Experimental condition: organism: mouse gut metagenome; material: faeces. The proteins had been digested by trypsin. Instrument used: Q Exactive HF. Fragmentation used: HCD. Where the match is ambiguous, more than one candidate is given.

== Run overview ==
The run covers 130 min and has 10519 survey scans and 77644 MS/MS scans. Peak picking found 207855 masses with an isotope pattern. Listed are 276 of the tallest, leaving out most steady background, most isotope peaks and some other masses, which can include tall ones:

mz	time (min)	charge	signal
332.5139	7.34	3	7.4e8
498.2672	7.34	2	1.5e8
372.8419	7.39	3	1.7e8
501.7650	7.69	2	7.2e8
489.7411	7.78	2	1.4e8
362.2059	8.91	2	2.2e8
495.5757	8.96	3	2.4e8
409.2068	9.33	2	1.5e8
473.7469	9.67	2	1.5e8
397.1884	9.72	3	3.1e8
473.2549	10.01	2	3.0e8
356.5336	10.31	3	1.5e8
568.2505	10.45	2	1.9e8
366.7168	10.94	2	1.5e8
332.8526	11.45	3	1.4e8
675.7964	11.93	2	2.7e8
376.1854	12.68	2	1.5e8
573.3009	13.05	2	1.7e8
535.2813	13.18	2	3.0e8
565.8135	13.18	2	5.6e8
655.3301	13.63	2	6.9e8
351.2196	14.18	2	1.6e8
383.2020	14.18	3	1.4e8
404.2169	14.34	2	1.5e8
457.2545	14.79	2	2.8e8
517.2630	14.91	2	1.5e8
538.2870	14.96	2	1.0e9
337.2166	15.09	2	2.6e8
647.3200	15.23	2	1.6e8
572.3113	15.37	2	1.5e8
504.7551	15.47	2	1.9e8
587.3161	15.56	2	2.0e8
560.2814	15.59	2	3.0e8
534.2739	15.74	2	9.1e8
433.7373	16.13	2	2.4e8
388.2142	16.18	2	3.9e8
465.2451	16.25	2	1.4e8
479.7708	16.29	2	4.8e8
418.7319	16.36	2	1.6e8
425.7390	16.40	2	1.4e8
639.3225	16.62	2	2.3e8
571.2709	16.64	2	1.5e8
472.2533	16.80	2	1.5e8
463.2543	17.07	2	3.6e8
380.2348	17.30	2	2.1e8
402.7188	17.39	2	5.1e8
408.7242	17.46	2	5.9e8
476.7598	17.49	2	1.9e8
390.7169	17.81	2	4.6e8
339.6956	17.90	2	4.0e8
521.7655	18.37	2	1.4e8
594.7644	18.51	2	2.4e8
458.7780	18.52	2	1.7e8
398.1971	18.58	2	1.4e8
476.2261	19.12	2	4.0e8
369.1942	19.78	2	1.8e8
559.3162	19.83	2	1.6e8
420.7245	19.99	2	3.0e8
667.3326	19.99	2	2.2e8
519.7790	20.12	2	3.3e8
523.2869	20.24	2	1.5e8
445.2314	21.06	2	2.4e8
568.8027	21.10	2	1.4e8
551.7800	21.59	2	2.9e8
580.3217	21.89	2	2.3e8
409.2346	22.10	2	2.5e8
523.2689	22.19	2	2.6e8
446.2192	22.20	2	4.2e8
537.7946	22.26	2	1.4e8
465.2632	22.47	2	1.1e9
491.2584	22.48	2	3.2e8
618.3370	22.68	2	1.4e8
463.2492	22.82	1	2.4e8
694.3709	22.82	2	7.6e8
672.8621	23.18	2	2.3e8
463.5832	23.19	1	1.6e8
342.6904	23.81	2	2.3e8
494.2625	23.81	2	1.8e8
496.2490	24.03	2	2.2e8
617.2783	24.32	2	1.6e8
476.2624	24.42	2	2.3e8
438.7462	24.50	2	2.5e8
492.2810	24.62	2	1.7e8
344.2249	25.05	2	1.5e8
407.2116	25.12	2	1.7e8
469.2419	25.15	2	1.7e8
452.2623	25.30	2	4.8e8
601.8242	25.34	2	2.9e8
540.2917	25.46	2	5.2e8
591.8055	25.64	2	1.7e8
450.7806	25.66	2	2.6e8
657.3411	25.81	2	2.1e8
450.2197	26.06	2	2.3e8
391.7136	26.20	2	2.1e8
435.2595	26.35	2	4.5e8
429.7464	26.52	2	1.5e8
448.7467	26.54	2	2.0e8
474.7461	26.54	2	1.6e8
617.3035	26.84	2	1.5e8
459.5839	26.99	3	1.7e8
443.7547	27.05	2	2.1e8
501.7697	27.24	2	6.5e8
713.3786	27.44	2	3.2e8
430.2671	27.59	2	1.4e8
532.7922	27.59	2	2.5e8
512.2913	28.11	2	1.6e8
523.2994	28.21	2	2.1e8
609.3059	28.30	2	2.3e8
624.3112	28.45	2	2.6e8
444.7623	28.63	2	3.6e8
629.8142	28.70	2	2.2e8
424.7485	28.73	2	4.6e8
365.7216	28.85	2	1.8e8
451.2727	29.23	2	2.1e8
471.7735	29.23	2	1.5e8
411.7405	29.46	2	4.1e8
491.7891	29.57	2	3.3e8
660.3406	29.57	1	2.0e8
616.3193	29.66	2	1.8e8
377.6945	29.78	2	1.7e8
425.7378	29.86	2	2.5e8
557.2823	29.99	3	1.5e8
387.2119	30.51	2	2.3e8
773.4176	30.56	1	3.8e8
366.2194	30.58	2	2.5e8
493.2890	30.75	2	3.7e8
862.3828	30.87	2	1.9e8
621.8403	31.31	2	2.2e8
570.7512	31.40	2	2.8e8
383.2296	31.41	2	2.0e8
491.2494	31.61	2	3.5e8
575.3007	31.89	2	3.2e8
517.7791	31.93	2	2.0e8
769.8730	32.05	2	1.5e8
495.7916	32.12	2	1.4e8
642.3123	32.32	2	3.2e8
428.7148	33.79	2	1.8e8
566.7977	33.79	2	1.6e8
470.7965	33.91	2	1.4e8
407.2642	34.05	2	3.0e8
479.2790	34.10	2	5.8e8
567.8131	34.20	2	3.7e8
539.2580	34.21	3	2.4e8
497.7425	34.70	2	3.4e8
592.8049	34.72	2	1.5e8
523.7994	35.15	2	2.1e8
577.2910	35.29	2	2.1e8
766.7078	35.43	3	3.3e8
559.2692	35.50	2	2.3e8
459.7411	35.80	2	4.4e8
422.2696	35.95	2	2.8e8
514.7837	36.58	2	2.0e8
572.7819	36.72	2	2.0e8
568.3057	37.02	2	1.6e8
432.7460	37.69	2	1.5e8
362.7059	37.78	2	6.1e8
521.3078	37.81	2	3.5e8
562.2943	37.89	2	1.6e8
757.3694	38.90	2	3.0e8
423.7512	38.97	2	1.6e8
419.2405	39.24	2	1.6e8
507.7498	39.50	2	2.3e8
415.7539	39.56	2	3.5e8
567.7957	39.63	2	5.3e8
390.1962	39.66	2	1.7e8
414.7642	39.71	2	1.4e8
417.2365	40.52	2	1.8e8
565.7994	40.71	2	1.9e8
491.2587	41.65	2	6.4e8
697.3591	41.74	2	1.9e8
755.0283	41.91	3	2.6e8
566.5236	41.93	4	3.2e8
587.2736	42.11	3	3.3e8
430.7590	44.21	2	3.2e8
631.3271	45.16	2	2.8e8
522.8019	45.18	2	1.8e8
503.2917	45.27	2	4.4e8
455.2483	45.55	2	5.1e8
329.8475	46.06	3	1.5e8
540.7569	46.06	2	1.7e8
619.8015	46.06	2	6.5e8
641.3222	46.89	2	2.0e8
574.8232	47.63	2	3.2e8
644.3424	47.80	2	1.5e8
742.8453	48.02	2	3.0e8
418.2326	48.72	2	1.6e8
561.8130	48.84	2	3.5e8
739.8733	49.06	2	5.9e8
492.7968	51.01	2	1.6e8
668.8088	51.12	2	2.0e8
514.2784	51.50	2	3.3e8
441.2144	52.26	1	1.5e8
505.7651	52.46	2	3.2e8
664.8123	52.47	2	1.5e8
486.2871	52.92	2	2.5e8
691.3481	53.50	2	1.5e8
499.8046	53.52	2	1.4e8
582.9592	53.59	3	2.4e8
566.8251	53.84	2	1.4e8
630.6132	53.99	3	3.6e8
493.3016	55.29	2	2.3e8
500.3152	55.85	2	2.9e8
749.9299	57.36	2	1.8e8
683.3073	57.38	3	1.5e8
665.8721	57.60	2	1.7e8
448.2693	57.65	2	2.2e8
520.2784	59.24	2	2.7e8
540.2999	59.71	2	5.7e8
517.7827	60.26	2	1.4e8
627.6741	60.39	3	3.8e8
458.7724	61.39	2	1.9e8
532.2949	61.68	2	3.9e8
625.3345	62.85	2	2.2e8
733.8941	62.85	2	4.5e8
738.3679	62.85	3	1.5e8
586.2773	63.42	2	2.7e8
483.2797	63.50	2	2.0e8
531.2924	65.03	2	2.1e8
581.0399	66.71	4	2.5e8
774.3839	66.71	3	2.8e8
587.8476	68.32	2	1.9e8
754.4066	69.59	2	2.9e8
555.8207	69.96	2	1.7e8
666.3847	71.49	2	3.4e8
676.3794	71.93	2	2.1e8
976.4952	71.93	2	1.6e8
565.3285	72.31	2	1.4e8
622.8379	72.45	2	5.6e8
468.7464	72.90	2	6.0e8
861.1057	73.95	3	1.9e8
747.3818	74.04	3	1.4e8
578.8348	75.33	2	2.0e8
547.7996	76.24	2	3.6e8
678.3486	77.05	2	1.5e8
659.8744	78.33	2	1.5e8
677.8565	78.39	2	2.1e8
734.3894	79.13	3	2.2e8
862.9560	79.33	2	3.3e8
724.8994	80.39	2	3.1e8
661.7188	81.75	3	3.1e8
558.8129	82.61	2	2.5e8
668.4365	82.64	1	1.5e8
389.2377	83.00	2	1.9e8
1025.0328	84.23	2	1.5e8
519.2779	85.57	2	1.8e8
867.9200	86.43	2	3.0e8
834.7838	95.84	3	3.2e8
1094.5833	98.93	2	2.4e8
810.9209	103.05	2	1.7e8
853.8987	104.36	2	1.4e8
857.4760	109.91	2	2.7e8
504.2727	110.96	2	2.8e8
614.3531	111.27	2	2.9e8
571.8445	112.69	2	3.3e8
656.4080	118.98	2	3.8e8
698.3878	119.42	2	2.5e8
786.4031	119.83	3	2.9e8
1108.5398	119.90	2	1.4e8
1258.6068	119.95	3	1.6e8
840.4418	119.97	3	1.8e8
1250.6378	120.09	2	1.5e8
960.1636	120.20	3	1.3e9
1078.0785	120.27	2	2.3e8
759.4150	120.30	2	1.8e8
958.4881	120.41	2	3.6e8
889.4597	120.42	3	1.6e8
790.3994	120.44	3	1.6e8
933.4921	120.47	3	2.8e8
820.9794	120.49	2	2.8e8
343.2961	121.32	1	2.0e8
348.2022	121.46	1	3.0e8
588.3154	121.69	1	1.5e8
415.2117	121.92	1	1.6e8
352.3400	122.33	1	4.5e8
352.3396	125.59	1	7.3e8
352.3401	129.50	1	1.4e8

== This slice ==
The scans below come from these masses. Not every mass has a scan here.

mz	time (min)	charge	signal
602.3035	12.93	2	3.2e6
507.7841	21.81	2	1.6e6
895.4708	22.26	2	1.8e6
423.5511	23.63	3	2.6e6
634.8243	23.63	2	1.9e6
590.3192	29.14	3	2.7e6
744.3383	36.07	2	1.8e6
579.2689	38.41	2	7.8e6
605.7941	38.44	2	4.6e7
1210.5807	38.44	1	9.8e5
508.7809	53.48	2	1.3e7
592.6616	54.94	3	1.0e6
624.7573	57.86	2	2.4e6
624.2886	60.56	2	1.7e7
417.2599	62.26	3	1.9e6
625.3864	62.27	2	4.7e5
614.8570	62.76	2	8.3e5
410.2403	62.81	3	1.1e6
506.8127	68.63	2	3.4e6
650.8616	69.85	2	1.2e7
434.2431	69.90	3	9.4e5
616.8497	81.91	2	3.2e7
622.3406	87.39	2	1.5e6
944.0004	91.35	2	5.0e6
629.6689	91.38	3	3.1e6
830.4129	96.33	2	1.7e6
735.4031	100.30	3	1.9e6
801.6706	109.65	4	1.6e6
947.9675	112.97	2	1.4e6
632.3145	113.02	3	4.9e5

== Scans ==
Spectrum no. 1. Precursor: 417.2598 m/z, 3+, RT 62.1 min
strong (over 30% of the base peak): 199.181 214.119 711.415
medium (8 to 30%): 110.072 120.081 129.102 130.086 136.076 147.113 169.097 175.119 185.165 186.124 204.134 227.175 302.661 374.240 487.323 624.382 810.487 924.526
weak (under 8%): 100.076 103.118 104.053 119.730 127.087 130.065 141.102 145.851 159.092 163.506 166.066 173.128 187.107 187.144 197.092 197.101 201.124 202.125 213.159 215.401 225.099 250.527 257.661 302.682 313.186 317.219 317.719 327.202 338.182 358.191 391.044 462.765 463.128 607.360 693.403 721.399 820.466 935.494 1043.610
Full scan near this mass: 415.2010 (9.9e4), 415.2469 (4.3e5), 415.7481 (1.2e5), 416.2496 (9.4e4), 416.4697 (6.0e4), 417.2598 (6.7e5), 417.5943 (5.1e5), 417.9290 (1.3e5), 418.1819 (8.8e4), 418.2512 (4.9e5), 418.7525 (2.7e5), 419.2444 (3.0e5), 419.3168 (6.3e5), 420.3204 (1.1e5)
Annotation: {"y1 +K": 147.113, "y2 +G": 204.134, "y3 +L": 317.219, "y4 +G": 374.240, "y5 +L": 487.323, "y6 +H": 624.382, "y7 +S": 711.415, "y8 +V": 810.487, "y9 +N": 924.526, "y9²⁺": 462.765, "b2 +LI": 227.175, "y1-H2O": 129.102, "y1-NH3": 130.086, "y2-H2O": 186.124, "y2-NH3": 187.107, "y6-NH3": 607.360, "y7-H2O": 693.403, "a2": 199.181, "internal IV-CO": 185.165, "internal SH-CO": 197.101, "internal IV": 213.159, "internal VN": 214.119, "internal SH": 225.099, "internal VNV": 313.186, "internal IVN": 327.202, "internal SHL": 338.182, "imm. H": 110.072}
Putative peptide: LIVNVSHLGLGK [0.99]

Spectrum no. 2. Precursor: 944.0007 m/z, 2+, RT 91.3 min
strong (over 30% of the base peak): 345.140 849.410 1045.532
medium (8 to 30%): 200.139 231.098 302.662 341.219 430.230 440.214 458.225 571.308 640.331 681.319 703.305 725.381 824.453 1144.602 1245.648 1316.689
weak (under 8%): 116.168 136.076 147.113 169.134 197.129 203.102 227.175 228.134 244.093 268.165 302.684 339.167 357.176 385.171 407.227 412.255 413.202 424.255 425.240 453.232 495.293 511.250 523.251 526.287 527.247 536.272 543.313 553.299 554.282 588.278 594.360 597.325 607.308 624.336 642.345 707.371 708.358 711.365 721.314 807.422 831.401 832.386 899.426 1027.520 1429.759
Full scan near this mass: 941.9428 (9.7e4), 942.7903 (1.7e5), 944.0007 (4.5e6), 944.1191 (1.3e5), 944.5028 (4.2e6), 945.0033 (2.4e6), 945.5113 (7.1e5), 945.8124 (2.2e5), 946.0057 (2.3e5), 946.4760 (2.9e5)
Annotation: {"y1 +K": 147.113, "y4 +NFD": 523.251, "y6 +GT": 681.319, "y8 +PA": 849.410, "y10 +PV": 1045.532, "y11 +V": 1144.602, "y12 +T": 1245.648, "y13 +A": 1316.689, "y14 +L": 1429.759, "b2 +TE": 231.098, "b3 +N": 345.140, "b4 +L": 458.225, "b5 +L": 571.308, "b6 +A": 642.345, "y8-H2O": 831.401, "y8-NH3": 832.386, "y10-H2O": 1027.520, "b4-H2O": 440.214, "b5-H2O": 553.299, "b5-NH3": 554.282, "b6-H2O": 624.336, "b7-H2O": 725.381, "b8-H2O": 824.453, "a2": 203.102, "a4": 430.230, "a5": 543.313, "internal VP-CO": 169.134, "internal VP": 197.129, "internal NL-CO": 200.139, "internal LL": 227.175, "internal NL": 228.134, "internal EN": 244.093, "internal VPA": 268.165, "internal ENL-H2O": 339.167, "internal NLL": 341.219, "internal ENL": 357.176, "internal NLLA": 412.255, "internal PAGTNF": 588.278}
Putative peptide: TENLLATVPVPAGTNFDK [0.99]

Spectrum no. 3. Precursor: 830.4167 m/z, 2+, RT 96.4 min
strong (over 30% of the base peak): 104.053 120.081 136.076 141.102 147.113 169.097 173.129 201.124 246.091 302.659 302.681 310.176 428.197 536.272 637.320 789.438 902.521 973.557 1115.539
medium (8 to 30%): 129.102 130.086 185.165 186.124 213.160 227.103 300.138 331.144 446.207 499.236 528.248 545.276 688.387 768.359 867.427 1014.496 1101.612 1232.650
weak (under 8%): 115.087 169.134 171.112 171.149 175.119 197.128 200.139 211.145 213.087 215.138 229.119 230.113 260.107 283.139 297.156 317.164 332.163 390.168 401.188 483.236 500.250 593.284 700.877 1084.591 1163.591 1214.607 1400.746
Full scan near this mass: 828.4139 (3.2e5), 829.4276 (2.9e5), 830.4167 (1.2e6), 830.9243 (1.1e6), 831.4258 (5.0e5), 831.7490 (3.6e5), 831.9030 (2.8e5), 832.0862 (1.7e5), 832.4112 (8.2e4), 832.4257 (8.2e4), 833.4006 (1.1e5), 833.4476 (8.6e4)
Annotation: {"y1 +K": 147.113, "y2 +Y": 310.176, "y4 +PE": 536.272, "y5 +T": 637.320, "y6 +M": 768.359, "y7 +V": 867.427, "y8 +F": 1014.496, "y9 +T": 1115.539, "y10 +V": 1214.607, "b2 +SI": 201.124, "b3 +M": 332.163, "b4 +N": 446.207, "b5 +V": 545.276, "y1-H2O": 129.102, "y1-NH3": 130.086, "y8-NH3²⁺": 499.236, "b4-H2O": 428.197, "b5-NH3": 528.248, "a2": 173.129, "internal PE": 227.103, "internal MN": 246.091, "internal PEY": 390.168, "imm. M": 104.053, "imm. F": 120.081, "imm. Y": 136.076}
Putative peptide: SIMNVTFVMTPEYK [0.90]

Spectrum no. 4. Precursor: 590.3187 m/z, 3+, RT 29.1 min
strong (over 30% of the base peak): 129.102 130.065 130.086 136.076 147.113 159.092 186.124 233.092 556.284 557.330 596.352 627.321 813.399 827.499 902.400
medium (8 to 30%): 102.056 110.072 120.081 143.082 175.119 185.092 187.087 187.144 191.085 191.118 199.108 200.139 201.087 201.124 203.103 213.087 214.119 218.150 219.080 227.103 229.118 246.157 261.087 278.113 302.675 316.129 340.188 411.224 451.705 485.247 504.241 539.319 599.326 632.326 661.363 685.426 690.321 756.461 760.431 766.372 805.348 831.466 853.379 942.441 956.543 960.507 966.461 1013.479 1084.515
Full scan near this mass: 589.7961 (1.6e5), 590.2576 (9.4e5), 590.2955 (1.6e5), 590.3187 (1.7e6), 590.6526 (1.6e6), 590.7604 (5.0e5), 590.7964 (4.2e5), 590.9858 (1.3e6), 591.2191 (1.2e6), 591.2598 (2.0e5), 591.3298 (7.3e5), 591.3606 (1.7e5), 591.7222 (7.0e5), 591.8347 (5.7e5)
Annotation: {"y1 +K": 147.113, "y2 +A": 218.150, "y5 +PEL": 557.330, "y6 +K": 685.426, "y7 +A": 756.461, "y8 +A": 827.499, "y9 +E": 956.543, "b4": 485.247, "b5 +A": 556.284, "b6 +A": 627.321, "b7 +W": 813.399, "b8 +E": 942.441, "b9 +A": 1013.479, "b10 +A": 1084.515, "y1-H2O": 129.102, "y1-NH3": 130.086, "y2-H2O": 200.139, "y2-NH3": 201.124, "y5-H2O": 539.319, "a6": 599.326, "internal PEL": 340.188, "internal PELA": 411.224, "imm. E": 102.056, "imm. W": 159.092}
Putative peptide: RAEQAAWEAAKPELAK [0.75]; else none of these [0.25]

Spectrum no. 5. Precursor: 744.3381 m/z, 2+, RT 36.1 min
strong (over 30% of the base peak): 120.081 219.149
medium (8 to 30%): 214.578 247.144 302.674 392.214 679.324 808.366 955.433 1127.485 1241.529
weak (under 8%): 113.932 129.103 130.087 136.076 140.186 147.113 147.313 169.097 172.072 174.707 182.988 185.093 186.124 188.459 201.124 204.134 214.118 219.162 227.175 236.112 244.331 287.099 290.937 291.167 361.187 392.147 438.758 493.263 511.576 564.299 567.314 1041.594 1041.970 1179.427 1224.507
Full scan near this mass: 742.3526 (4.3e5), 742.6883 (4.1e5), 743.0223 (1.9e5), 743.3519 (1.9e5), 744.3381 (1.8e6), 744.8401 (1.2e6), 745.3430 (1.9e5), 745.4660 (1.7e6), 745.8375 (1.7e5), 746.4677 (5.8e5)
Annotation: {"y1 +K": 147.113, "y2 +G": 204.134, "y3 +S": 291.167, "y4 +T": 392.214, "y5 +T": 493.263, "y6 +A": 564.299, "y7 +D": 679.324, "y8 +E": 808.366, "y9 +F": 955.433, "y11 +GD": 1127.485, "y12 +N": 1241.529, "b2 +FV": 247.144, "b3 +N": 361.187, "y1-H2O": 129.103, "y1-NH3": 130.087, "y2-H2O": 186.124, "y12-NH3": 1224.507, "a2": 219.149, "internal NG": 172.072, "internal VN": 214.118, "internal NGD": 287.099, "internal DFE": 392.147, "imm. F": 120.081}
Putative peptide: FVNGDFEDATTSGK [0.99]

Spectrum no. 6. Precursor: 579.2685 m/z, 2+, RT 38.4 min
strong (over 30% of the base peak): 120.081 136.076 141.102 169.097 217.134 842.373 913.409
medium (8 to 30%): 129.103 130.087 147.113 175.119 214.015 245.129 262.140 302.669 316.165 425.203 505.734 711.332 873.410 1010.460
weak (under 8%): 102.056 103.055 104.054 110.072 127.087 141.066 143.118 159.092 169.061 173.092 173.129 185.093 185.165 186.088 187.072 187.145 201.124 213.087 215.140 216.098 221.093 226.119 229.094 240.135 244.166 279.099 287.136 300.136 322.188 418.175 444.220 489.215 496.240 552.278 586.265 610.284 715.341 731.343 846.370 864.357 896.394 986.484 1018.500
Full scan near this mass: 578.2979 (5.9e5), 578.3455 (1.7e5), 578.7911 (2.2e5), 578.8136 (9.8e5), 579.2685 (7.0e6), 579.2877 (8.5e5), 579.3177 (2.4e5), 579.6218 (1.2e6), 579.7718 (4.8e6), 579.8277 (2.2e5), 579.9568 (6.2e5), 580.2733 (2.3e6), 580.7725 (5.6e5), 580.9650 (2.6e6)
Annotation: {"y1 +K": 147.113, "y2 +D": 262.140, "y3 +Y": 425.203, "y4 +A": 496.240, "y5 +N": 610.284, "y6 +T": 711.332, "y7 +M": 842.373, "y8 +A": 913.409, "y9 +P": 1010.460, "y9²⁺": 505.734, "b2 +FP": 245.129, "b3 +A": 316.165, "b8": 896.394, "y1-H2O": 129.103, "y1-NH3": 130.087, "a2": 217.134, "internal PA-CO": 141.102, "internal PA": 169.097, "internal NA": 186.088, "internal TN": 216.098, "internal YD": 279.099, "internal TNA": 287.136, "internal PAM": 300.136, "internal AMTN": 418.175, "internal PAMTNA": 586.265, "imm. M": 104.054, "imm. F": 120.081, "imm. Y": 136.076}
Putative peptide: FPAMTNAYDK [0.99]

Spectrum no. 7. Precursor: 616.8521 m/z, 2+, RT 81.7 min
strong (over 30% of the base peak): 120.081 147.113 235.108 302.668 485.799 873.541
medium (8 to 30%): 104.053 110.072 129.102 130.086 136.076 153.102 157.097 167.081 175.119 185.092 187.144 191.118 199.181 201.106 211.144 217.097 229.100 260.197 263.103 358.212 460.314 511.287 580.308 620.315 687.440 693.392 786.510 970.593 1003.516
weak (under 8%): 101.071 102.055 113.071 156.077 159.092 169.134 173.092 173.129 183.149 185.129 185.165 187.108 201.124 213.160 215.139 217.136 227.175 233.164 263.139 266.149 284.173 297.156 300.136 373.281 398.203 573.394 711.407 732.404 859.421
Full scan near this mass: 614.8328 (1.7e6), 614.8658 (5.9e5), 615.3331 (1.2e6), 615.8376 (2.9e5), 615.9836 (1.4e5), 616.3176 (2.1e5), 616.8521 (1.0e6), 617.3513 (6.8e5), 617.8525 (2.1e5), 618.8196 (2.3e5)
Annotation: {"y1 +K": 147.113, "y2 +I": 260.197, "y3 +I": 373.281, "y4 +S": 460.314, "y5 +L": 573.394, "y6 +N": 687.440, "y7 +V": 786.510, "y8 +S": 873.541, "y9 +P": 970.593, "y9²⁺": 485.799, "b2 +FD": 263.103, "y1-H2O": 129.102, "y1-NH3": 130.086, "a2": 235.108, "internal PS-CO": 157.097, "internal PS-H2O": 167.081, "internal LS-CO": 173.129, "internal PS": 185.092, "internal SV": 187.108, "internal II-CO": 199.181, "internal LS": 201.124, "internal II": 227.175, "internal PSVN": 398.203, "internal PSVNL": 511.287, "imm. F": 120.081}
Putative peptide: FDPSVNLSIIK [0.99]

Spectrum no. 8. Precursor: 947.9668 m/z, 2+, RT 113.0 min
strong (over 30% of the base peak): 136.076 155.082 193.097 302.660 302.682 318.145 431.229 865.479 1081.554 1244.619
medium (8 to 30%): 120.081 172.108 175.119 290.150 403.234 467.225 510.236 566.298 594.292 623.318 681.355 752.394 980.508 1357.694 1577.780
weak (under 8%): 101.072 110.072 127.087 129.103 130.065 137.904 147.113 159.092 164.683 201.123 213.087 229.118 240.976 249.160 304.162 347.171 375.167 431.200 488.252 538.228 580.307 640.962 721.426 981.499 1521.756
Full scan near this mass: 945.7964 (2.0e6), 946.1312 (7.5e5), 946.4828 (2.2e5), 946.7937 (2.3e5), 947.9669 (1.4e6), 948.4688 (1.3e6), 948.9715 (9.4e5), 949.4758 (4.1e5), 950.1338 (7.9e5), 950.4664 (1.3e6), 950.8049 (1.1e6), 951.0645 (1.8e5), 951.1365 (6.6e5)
Annotation: {"y1 +R": 175.119, "y2 +E": 304.162, "y3 +Y": 467.225, "y4 +L": 580.307, "y5 +T": 681.355, "y6 +A": 752.394, "y7 +L": 865.479, "y8 +N(deam)": 980.508, "y9 +T": 1081.554, "y10 +Y": 1244.619, "y11 +L": 1357.694, "y13 +GY": 1577.780, "b3 +GYP": 318.145, "b4 +G": 375.167, "b5 +Y": 538.228, "a2": 193.097, "a3": 290.150, "a4": 347.171, "a5": 510.236, "internal PG-CO": 127.087, "internal PG": 155.082, "internal N(deam)L-CO": 201.123, "internal N(deam)L": 229.118, "internal PGYL": 431.229, "internal PGYLY": 594.292, "imm. Y": 136.076}
Putative peptide: GYPGYLYTN(deam)LATLYER [0.98]

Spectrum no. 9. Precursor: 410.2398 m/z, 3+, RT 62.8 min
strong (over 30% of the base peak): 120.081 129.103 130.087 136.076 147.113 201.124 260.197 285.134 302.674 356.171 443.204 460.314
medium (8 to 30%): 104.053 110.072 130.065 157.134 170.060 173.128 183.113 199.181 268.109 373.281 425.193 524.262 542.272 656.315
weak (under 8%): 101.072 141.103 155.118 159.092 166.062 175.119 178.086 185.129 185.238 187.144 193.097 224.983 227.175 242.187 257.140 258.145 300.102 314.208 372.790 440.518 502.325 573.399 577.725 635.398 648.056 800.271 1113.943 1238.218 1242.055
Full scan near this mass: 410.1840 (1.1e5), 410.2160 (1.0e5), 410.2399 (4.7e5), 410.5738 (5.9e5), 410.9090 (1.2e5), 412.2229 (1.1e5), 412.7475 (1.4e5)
Annotation: {"y1 +K": 147.113, "y2 +L": 260.197, "y3 +I": 373.281, "y3²⁺": 187.144, "y4 +S": 460.314, "y5 +L": 573.399, "b2 +FH": 285.134, "b3 +A": 356.171, "b4 +S": 443.204, "b5 +V": 542.272, "b6 +N": 656.315, "y1-H2O": 129.103, "y1-NH3": 130.087, "y2-H2O": 242.187, "b4-H2O": 425.193, "b5-H2O": 524.262, "a2": 257.140, "internal LS-CO": 173.128, "internal LS-H2O": 183.113, "internal IL-CO": 199.181, "internal LS": 201.124, "internal IL": 227.175, "internal ASV": 258.145, "internal LSI": 314.208, "imm. H": 110.072, "imm. F": 120.081}
Putative peptide: FHASVNLSILK [0.99]

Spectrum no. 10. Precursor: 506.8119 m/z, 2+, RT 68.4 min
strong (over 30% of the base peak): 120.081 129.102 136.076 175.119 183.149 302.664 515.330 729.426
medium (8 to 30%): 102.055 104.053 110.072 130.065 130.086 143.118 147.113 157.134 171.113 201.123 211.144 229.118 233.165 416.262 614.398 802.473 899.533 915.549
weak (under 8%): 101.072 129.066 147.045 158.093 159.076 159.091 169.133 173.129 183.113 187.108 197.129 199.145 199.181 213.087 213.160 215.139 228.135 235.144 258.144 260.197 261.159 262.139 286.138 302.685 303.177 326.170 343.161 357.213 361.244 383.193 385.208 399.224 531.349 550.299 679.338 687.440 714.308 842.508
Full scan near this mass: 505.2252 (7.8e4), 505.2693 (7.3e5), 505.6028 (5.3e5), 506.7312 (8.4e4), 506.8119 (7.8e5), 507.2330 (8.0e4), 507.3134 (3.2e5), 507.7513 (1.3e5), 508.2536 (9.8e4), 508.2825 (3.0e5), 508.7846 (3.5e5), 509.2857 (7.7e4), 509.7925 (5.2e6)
Annotation: {"y1 +R": 175.119, "y2 +Q": 303.177, "y3 +L": 416.262, "y4 +V": 515.330, "y5 +V": 614.398, "y6 +D": 729.426, "y7 +I": 842.508, "y8 +G": 899.533, "b2 +LG": 171.113, "b4 +ID": 399.224, "y1-NH3": 158.093, "a2": 143.118, "internal GID": 286.138, "internal GIDV": 385.208, "imm. Q": 101.072}
Putative peptide: LGIDVVLQR [0.99]

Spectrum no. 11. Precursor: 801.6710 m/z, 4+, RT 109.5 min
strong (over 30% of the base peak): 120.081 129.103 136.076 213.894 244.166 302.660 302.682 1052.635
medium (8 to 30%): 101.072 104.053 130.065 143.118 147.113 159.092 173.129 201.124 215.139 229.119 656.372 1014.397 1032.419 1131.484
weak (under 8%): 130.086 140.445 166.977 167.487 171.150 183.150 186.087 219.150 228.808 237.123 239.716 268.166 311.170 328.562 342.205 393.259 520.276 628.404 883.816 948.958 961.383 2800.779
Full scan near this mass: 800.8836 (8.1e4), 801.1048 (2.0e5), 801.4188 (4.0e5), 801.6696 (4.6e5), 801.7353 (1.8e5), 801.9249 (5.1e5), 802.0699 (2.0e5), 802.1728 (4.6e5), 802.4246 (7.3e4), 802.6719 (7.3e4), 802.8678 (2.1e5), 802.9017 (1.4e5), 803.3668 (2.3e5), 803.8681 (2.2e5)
Annotation: {"y1 +K": 147.113, "y2 +P": 244.166, "y6": 628.404, "y10": 1052.635, "b9": 961.383, "b10 +A": 1032.419, "b11 +V": 1131.484, "y1-H2O": 129.103, "y1-NH3": 130.086, "a2": 237.123, "internal DI-CO": 201.124, "internal TL": 215.139, "internal DI": 229.119, "internal DII": 342.205, "imm. Q": 101.072, "imm. M": 104.053, "imm. F": 120.081, "imm. Y": 136.076}
Putative peptide: TYGGHGEQMAVFASTTLVDGKPLVDIIGTPK with an M+1 precursor [0.60]; else none of these [0.40]

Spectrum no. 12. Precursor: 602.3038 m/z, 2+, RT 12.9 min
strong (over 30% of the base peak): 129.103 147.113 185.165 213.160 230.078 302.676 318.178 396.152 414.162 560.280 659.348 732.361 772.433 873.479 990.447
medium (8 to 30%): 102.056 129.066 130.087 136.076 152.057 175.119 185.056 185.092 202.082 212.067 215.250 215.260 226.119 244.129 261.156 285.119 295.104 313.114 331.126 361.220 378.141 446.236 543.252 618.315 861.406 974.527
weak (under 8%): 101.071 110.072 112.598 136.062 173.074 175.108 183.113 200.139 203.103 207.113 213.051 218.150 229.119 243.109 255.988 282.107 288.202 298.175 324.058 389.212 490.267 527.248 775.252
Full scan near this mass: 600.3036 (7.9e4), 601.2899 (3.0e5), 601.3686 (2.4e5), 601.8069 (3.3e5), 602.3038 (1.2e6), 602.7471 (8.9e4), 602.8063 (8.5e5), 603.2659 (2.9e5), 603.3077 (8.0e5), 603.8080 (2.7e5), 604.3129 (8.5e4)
Annotation: {"y1 +K": 147.113, "y2 +N": 261.156, "y3 +G": 318.178, "y4 +A": 389.212, "y5 +G": 446.236, "y6 +N": 560.280, "y7 +V": 659.348, "y8 +I": 772.433, "y9 +T": 873.479, "y10 +T": 974.527, "b2 +DN": 230.078, "b3 +T": 331.126, "y1-H2O": 129.103, "y1-NH3": 130.087, "y2-NH3": 244.129, "y6-NH3": 543.252, "b2-H2O": 212.067, "b2-NH3": 213.051, "b3-H2O": 313.114, "b4-H2O": 414.162, "b5-H2O": 527.248, "a2": 202.082, "internal GA-CO": 101.071, "internal GA": 129.066, "internal TT-CO": 175.108, "internal TT-H2O": 185.092, "internal IV-CO": 185.165, "internal TT": 203.103, "internal IV": 213.160, "internal NGA": 243.109}
Putative peptide: DNTTIVNGAGNK [0.99]

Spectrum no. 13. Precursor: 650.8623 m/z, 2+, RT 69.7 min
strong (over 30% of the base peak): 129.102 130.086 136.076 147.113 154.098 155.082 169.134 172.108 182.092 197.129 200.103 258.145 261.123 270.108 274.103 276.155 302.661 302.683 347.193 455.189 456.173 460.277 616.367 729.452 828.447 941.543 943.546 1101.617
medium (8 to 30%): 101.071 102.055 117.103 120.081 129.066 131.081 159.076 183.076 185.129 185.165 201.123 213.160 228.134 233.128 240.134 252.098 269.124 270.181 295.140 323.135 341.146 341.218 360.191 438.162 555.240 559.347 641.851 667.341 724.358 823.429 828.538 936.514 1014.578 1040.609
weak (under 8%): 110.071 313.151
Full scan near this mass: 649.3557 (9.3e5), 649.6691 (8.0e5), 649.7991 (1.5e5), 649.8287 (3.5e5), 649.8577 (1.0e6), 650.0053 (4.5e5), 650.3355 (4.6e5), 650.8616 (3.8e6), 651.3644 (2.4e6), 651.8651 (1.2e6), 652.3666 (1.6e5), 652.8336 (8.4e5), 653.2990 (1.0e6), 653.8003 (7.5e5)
Annotation: {"y1 +K": 147.113, "y2 +E": 276.155, "y3 +A": 347.193, "y4 +L": 460.277, "y5 +V": 559.347, "y6 +G": 616.367, "y7 +L": 729.452, "y9 +DV": 943.546, "y10 +A": 1014.578, "y11 +S": 1101.617, "b2 +QA": 200.103, "y1-H2O": 129.102, "y1-NH3": 130.086, "y2-H2O": 258.145, "b2-H2O": 182.092, "b2-NH3": 183.076, "b3-H2O": 269.124, "b3-NH3": 270.108, "b4-NH3": 341.146, "b5-H2O": 455.189, "b5-NH3": 456.173, "b6-NH3": 555.240, "b7-H2O": 667.341, "b8-H2O": 724.358, "b9-H2O": 823.429, "b10-H2O": 936.514, "a1": 101.071, "a2": 172.108, "parent-H2O²⁺": 641.851, "internal AS-CO": 131.081, "internal AS": 159.076, "internal LA": 185.129, "internal VL-CO": 185.165, "internal VL": 213.160, "internal VLG": 270.181, "internal SAD": 274.103, "internal GVLA": 341.218, "imm. E": 102.055}
Putative peptide: QASADVLGVLAEK [0.99]

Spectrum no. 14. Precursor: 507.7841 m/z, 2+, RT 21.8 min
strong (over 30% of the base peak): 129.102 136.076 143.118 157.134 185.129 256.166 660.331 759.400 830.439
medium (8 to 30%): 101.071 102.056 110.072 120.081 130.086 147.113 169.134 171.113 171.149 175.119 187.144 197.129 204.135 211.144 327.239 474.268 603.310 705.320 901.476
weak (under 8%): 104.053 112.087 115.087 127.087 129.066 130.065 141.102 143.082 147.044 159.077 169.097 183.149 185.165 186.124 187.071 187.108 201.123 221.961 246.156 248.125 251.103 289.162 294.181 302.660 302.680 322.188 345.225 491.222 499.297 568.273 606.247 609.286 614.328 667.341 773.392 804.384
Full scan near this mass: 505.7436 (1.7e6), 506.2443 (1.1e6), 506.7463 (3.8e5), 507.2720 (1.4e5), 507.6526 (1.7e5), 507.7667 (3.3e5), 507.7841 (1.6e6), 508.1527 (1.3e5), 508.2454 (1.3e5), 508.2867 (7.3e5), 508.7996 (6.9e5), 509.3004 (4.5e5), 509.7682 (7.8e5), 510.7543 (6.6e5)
Annotation: none
Putative peptide: no peptide assigned

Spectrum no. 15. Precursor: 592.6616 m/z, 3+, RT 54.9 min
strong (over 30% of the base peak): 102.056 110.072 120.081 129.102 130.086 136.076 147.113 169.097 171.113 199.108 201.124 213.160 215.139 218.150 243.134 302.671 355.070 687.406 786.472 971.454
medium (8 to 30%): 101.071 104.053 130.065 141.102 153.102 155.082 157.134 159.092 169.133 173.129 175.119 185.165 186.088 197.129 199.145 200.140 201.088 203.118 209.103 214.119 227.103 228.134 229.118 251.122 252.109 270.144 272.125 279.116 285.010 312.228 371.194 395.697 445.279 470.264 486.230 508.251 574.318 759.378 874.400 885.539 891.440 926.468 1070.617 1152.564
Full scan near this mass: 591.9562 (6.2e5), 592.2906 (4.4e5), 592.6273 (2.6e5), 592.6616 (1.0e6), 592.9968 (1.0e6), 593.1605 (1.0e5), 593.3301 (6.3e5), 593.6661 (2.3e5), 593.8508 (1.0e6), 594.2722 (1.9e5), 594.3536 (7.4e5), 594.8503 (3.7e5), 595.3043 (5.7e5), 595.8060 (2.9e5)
Annotation: {"y1 +K": 147.113, "y2 +A": 218.150, "y4 +QV": 445.279, "y5 +E": 574.318, "y6 +L": 687.406, "y7 +V": 786.472, "y8 +V": 885.539, "y10 +NA": 1070.617, "b2 +TP": 199.108, "b3 +A": 270.144, "b9": 891.440, "y1-H2O": 129.102, "y1-NH3": 130.086, "y2-H2O": 200.140, "y2-NH3": 201.124, "b9-NH3": 874.400, "a2": 171.113, "internal AEA": 272.125, "internal VVL": 312.228, "internal LEQ": 371.194, "internal VLEQ": 470.264, "imm. Q": 101.071, "imm. E": 102.056, "imm. H": 110.072}
Putative peptide: TPAEAVHNAVVLEQVAK [0.99]

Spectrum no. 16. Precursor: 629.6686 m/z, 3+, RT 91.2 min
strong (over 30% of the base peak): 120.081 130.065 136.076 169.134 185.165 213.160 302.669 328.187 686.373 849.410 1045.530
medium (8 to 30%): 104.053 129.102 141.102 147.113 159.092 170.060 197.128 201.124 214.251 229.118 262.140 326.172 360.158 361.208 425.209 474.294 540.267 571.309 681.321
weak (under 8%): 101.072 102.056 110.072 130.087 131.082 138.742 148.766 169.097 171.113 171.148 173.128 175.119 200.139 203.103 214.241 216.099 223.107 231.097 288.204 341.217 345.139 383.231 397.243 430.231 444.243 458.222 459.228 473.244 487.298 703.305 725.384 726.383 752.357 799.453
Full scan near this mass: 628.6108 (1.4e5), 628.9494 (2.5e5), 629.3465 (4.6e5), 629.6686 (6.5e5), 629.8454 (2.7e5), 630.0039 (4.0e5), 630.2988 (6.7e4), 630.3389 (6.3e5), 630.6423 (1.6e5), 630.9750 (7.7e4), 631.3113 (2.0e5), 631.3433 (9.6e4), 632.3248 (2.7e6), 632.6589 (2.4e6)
The same neutral mass as scan 2, in a different charge state and at about the same time. Shared peaks include scan 2's b2, b3, b4, b5, y1, y6, y8 and y10.
Annotation: {"y1 +K": 147.113, "y2 +D": 262.140, "y6": 681.321, "y7 +A": 752.357, "y8 +P": 849.410, "y8²⁺": 425.209, "y10 +PV": 1045.530, "b2 +TE": 231.097, "b3 +N": 345.139, "b4 +L": 458.222, "b5 +L": 571.309, "y1-H2O": 129.102, "y1-NH3": 130.087, "b7-H2O": 725.384, "a2": 203.103, "a4": 430.231, "internal NLL": 341.217, "internal TVPV": 397.243, "imm. E": 102.056, "imm. F": 120.081}
Putative peptide: TENLLATVPVPAGTNFDK [0.99]

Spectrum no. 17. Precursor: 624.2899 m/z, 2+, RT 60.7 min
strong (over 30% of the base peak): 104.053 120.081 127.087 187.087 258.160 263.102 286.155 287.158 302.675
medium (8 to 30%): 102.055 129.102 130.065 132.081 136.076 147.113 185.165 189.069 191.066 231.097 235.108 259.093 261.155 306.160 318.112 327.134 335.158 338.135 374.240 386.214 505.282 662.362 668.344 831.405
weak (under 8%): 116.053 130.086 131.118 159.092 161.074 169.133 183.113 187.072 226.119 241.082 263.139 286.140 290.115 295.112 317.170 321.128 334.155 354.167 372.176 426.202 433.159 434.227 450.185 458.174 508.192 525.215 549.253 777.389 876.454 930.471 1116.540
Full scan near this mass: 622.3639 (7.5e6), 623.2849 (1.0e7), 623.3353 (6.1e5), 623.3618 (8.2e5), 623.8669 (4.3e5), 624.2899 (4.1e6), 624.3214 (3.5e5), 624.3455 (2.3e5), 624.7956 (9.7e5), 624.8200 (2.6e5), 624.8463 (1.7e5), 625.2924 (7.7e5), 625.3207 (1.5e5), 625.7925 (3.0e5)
Annotation: {"y1 +K": 147.113, "y2 +N": 261.155, "y3 +L": 374.240, "y4 +M": 505.282, "y5 +Y": 668.344, "y6 +Y": 831.405, "y7 +V": 930.471, "y9 +GE": 1116.540, "b2 +MG": 189.069, "b3 +E": 318.112, "y1-H2O": 129.102, "y1-NH3": 130.086, "a2": 161.074, "a3": 290.115, "internal GEV": 286.140, "internal VYY": 426.202, "internal YYM": 458.174, "imm. E": 102.055, "imm. M": 104.053, "imm. Y": 136.076}
Putative peptide: MGEVYYMLNK [0.90]

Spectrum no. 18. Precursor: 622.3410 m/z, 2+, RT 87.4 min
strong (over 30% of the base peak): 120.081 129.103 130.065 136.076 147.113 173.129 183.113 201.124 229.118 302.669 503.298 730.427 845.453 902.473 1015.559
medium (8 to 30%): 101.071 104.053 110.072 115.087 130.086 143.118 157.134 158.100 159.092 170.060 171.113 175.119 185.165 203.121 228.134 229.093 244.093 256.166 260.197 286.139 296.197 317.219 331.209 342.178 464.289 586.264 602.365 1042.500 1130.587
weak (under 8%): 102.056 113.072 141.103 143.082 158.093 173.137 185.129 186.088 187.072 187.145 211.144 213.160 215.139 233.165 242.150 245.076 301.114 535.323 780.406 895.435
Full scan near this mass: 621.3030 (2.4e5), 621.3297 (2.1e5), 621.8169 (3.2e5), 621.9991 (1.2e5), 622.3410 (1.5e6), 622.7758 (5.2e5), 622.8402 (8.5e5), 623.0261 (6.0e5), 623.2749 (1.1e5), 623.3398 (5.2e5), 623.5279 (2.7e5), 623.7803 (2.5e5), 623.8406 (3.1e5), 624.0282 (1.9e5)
Annotation: {"y1 +K": 147.113, "y2 +I": 260.197, "y3 +G": 317.219, "y4 +W": 503.298, "y5 +V": 602.365, "y7 +GA": 730.427, "y8 +D": 845.453, "y9 +G": 902.473, "y10 +L": 1015.559, "y11 +D": 1130.587, "b2 +LD": 229.118, "y1-H2O": 129.103, "y1-NH3": 130.086, "a2": 201.124, "internal LG-CO": 143.118, "internal LG": 171.113, "internal GAV": 228.134, "internal DGA": 244.093, "internal DLG": 286.139, "internal GDGA": 301.114, "imm. W": 159.092}
Putative peptide: LDLGDGAVWGIK [0.99]

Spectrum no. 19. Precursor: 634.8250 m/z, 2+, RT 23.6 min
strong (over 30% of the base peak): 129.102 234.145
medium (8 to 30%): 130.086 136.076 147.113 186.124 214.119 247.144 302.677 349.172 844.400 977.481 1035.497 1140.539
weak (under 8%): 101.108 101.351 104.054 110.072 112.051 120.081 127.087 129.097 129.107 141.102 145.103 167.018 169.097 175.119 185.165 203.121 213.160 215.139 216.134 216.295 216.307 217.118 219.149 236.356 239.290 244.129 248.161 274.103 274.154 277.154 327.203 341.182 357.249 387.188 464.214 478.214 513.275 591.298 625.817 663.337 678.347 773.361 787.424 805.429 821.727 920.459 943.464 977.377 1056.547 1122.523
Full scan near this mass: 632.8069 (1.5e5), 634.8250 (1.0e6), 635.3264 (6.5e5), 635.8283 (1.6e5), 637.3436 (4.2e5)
Annotation: {"y1 +K": 147.113, "y2 +S": 234.145, "y3 +D": 349.172, "y4 +E": 478.214, "y5 +L": 591.298, "y7 +TL": 805.429, "y9 +GD": 977.481, "y10 +Y": 1140.539, "b4": 464.214, "b6 +TL": 678.347, "b9 +LED": 1035.497, "b10 +S": 1122.523, "y1-H2O": 129.102, "y1-NH3": 130.086, "y2-H2O": 216.134, "y2-NH3": 217.118, "y7-H2O": 787.424, "b2-H2O": 274.154, "a1": 101.108, "parent-H2O²⁺": 625.817, "internal TL": 215.139, "internal GDT": 274.103, "internal GDTL": 387.188, "imm. Y": 136.076}
Putative peptide: KYGDTLLEDSK [0.99]

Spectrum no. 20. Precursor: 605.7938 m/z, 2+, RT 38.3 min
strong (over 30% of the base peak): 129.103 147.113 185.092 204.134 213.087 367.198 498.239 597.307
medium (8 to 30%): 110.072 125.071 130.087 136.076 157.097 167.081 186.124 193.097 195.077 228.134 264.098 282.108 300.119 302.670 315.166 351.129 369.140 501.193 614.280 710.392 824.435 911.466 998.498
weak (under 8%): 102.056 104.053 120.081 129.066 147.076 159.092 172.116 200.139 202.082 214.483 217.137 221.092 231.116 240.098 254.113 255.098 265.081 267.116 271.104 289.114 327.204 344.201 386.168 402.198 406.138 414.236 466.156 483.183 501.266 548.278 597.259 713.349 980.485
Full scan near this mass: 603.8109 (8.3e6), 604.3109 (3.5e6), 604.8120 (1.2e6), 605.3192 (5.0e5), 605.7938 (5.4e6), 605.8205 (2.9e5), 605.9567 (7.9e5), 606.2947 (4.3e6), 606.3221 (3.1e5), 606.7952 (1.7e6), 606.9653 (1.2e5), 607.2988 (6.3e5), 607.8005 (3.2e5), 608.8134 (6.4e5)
Annotation: {"y1 +K": 147.113, "y2 +G": 204.134, "y3 +Y": 367.198, "y4 +M": 498.239, "y5 +V": 597.307, "y6 +I": 710.392, "y7 +N": 824.435, "y8 +S": 911.466, "y9 +S": 998.498, "y10²⁺ +P": 548.278, "b2 +DP": 213.087, "b3 +S": 300.119, "b5 +SN": 501.193, "b6 +I": 614.280, "b7 +V": 713.349, "y1-H2O": 129.103, "y1-NH3": 130.087, "y2-H2O": 186.124, "y9-H2O": 980.485, "b2-H2O": 195.077, "b3-H2O": 282.108, "b4-H2O": 369.140, "b5-H2O": 483.183, "a2": 185.092, "internal YG-CO": 193.097, "internal NI-CO": 200.139, "internal SN": 202.082, "internal YG": 221.092, "internal NI": 228.134, "internal VM": 231.116, "internal SSN-H2O": 271.104, "internal SSN": 289.114, "internal SNI": 315.166, "internal NIV": 327.204, "internal IVM": 344.201, "internal PSSN": 386.168, "internal SSNI": 402.198, "internal SNIV": 414.236, "imm. M": 104.053, "imm. Y": 136.076}
Putative peptide: DPSSNIVMYGK [0.99]

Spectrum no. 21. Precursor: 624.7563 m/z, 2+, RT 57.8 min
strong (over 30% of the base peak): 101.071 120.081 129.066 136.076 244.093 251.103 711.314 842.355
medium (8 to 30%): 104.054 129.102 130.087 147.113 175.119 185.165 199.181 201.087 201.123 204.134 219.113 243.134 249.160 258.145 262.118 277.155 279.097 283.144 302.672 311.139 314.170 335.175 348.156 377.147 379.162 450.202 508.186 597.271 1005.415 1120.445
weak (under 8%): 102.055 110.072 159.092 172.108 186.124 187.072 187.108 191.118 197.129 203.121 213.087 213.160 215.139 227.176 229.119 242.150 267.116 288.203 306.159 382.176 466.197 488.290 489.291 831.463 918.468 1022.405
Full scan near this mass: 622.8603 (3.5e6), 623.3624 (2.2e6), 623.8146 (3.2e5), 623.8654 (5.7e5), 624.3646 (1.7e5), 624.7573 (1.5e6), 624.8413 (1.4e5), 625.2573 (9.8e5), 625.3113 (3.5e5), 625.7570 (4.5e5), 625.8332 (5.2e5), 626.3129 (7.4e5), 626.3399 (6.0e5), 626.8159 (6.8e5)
Annotation: {"y1 +K": 147.113, "y2 +G": 204.134, "y3 +M": 335.175, "y4 +D": 450.202, "y5 +F": 597.271, "y6 +N": 711.314, "y7 +M": 842.355, "y8 +Y": 1005.415, "y9 +D": 1120.445, "b2 +GA": 129.066, "b3 +D": 244.093, "y1-H2O": 129.102, "y1-NH3": 130.087, "y2-H2O": 186.124, "y2-NH3": 187.108, "a2": 101.071, "internal AD": 187.072, "internal DY-CO": 251.103, "internal NF": 262.118, "internal DY": 279.097, "internal NFD": 377.147, "internal MNFD": 508.186, "imm. M": 104.054, "imm. F": 120.081, "imm. Y": 136.076}
Putative peptide: GADYMNFDMGK [0.99]

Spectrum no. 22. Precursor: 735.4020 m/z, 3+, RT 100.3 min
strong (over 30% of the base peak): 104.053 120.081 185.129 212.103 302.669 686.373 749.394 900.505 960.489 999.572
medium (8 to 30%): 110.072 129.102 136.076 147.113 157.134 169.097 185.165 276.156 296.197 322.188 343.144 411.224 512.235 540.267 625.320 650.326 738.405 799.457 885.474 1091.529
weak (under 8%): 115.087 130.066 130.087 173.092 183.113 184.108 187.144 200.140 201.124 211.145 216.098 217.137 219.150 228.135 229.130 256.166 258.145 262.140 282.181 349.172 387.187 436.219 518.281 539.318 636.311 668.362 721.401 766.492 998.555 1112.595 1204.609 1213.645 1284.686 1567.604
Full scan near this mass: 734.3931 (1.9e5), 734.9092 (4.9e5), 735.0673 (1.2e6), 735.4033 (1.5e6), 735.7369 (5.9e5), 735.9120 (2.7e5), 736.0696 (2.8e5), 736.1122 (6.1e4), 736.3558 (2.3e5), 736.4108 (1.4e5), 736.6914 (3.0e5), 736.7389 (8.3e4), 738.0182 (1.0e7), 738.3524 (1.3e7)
Annotation: {"y1 +K": 147.113, "y2 +E": 276.156, "y4 +LE": 518.281, "y6 +PA": 686.373, "y7 +I": 799.457, "y8 +T": 900.505, "y9 +V": 999.572, "b2 +IA": 185.129, "b3 +H": 322.188, "b7": 650.326, "b8 +V": 749.394, "b10 +PN": 960.489, "b11 +M": 1091.529, "b12 +L": 1204.609, "y1-H2O": 129.102, "y1-NH3": 130.087, "y2-H2O": 258.145, "y3-H2O": 387.187, "y6-H2O": 668.362, "a2": 157.134, "a8": 721.401, "internal PA": 169.097, "internal VT-H2O": 183.113, "internal PN-CO": 184.108, "internal VT": 201.124, "internal IP": 211.145, "internal PN": 212.103, "internal IPA": 282.181, "internal PNM": 343.144, "internal PALE": 411.224, "internal PALEE": 540.267, "imm. M": 104.053, "imm. H": 110.072}
Putative peptide: IAHVDGGVPNMLVTIPALEEK with an M+1 precursor [0.99]

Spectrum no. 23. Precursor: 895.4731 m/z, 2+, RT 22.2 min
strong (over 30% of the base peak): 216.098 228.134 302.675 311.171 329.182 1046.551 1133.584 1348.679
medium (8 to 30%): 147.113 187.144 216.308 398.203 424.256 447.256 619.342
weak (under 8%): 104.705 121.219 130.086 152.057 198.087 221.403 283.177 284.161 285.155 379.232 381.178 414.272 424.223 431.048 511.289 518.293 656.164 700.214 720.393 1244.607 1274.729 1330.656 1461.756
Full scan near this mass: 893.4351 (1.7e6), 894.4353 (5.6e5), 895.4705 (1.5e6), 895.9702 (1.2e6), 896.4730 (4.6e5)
Annotation: {"y1 +K": 147.113, "y5": 447.256, "y6 +A": 518.293, "y7 +T": 619.342, "y8 +T": 720.393, "y11 +PTQ": 1046.551, "y12 +S": 1133.584, "y14 +SQ": 1348.679, "y15 +I": 1461.756, "b2 +IN": 228.134, "b3 +T": 329.182, "y1-NH3": 130.086, "y13-NH3": 1244.607, "y14-H2O": 1330.656, "b3-H2O": 311.171, "b4-H2O": 424.256, "b5-H2O": 511.289, "internal NT-H2O": 198.087, "internal NT": 216.098}
Putative peptide: INTISQSPTQTTAGSGVK [0.99]

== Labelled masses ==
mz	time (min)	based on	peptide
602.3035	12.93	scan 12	DNTTIVNGAGNK
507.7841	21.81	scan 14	unassigned
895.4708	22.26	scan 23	INTISQSPTQTTAGSGVK
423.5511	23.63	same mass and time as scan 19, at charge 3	KYGDTLLEDSK
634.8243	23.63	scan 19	KYGDTLLEDSK
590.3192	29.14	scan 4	RAEQAAWEAAKPELAK (uncertain)
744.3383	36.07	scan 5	FVNGDFEDATTSGK
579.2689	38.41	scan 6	FPAMTNAYDK
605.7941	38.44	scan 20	DPSSNIVMYGK
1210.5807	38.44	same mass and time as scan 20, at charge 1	DPSSNIVMYGK
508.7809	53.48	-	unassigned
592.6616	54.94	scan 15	TPAEAVHNAVVLEQVAK
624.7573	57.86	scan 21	GADYMNFDMGK
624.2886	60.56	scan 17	MGEVYYMLNK
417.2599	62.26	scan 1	LIVNVSHLGLGK
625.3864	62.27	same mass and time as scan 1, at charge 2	LIVNVSHLGLGK
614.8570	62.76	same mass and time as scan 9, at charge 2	FHASVNLSILK
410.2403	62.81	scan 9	FHASVNLSILK
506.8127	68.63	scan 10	LGIDVVLQR
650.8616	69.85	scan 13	QASADVLGVLAEK
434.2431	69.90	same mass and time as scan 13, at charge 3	QASADVLGVLAEK
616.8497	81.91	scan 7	FDPSVNLSIIK
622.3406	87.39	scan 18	LDLGDGAVWGIK
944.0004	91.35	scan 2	TENLLATVPVPAGTNFDK
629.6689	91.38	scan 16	TENLLATVPVPAGTNFDK
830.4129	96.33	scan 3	SIMNVTFVMTPEYK
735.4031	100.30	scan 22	IAHVDGGVPNMLVTIPALEEK with an M+1 precursor
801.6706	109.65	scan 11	TYGGHGEQMAVFASTTLVDGKPLVDIIGTPK with an M+1 precursor (uncertain)
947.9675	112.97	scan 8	GYPGYLYTN(deam)LATLYER
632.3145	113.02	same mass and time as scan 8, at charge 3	GYPGYLYTN(deam)LATLYER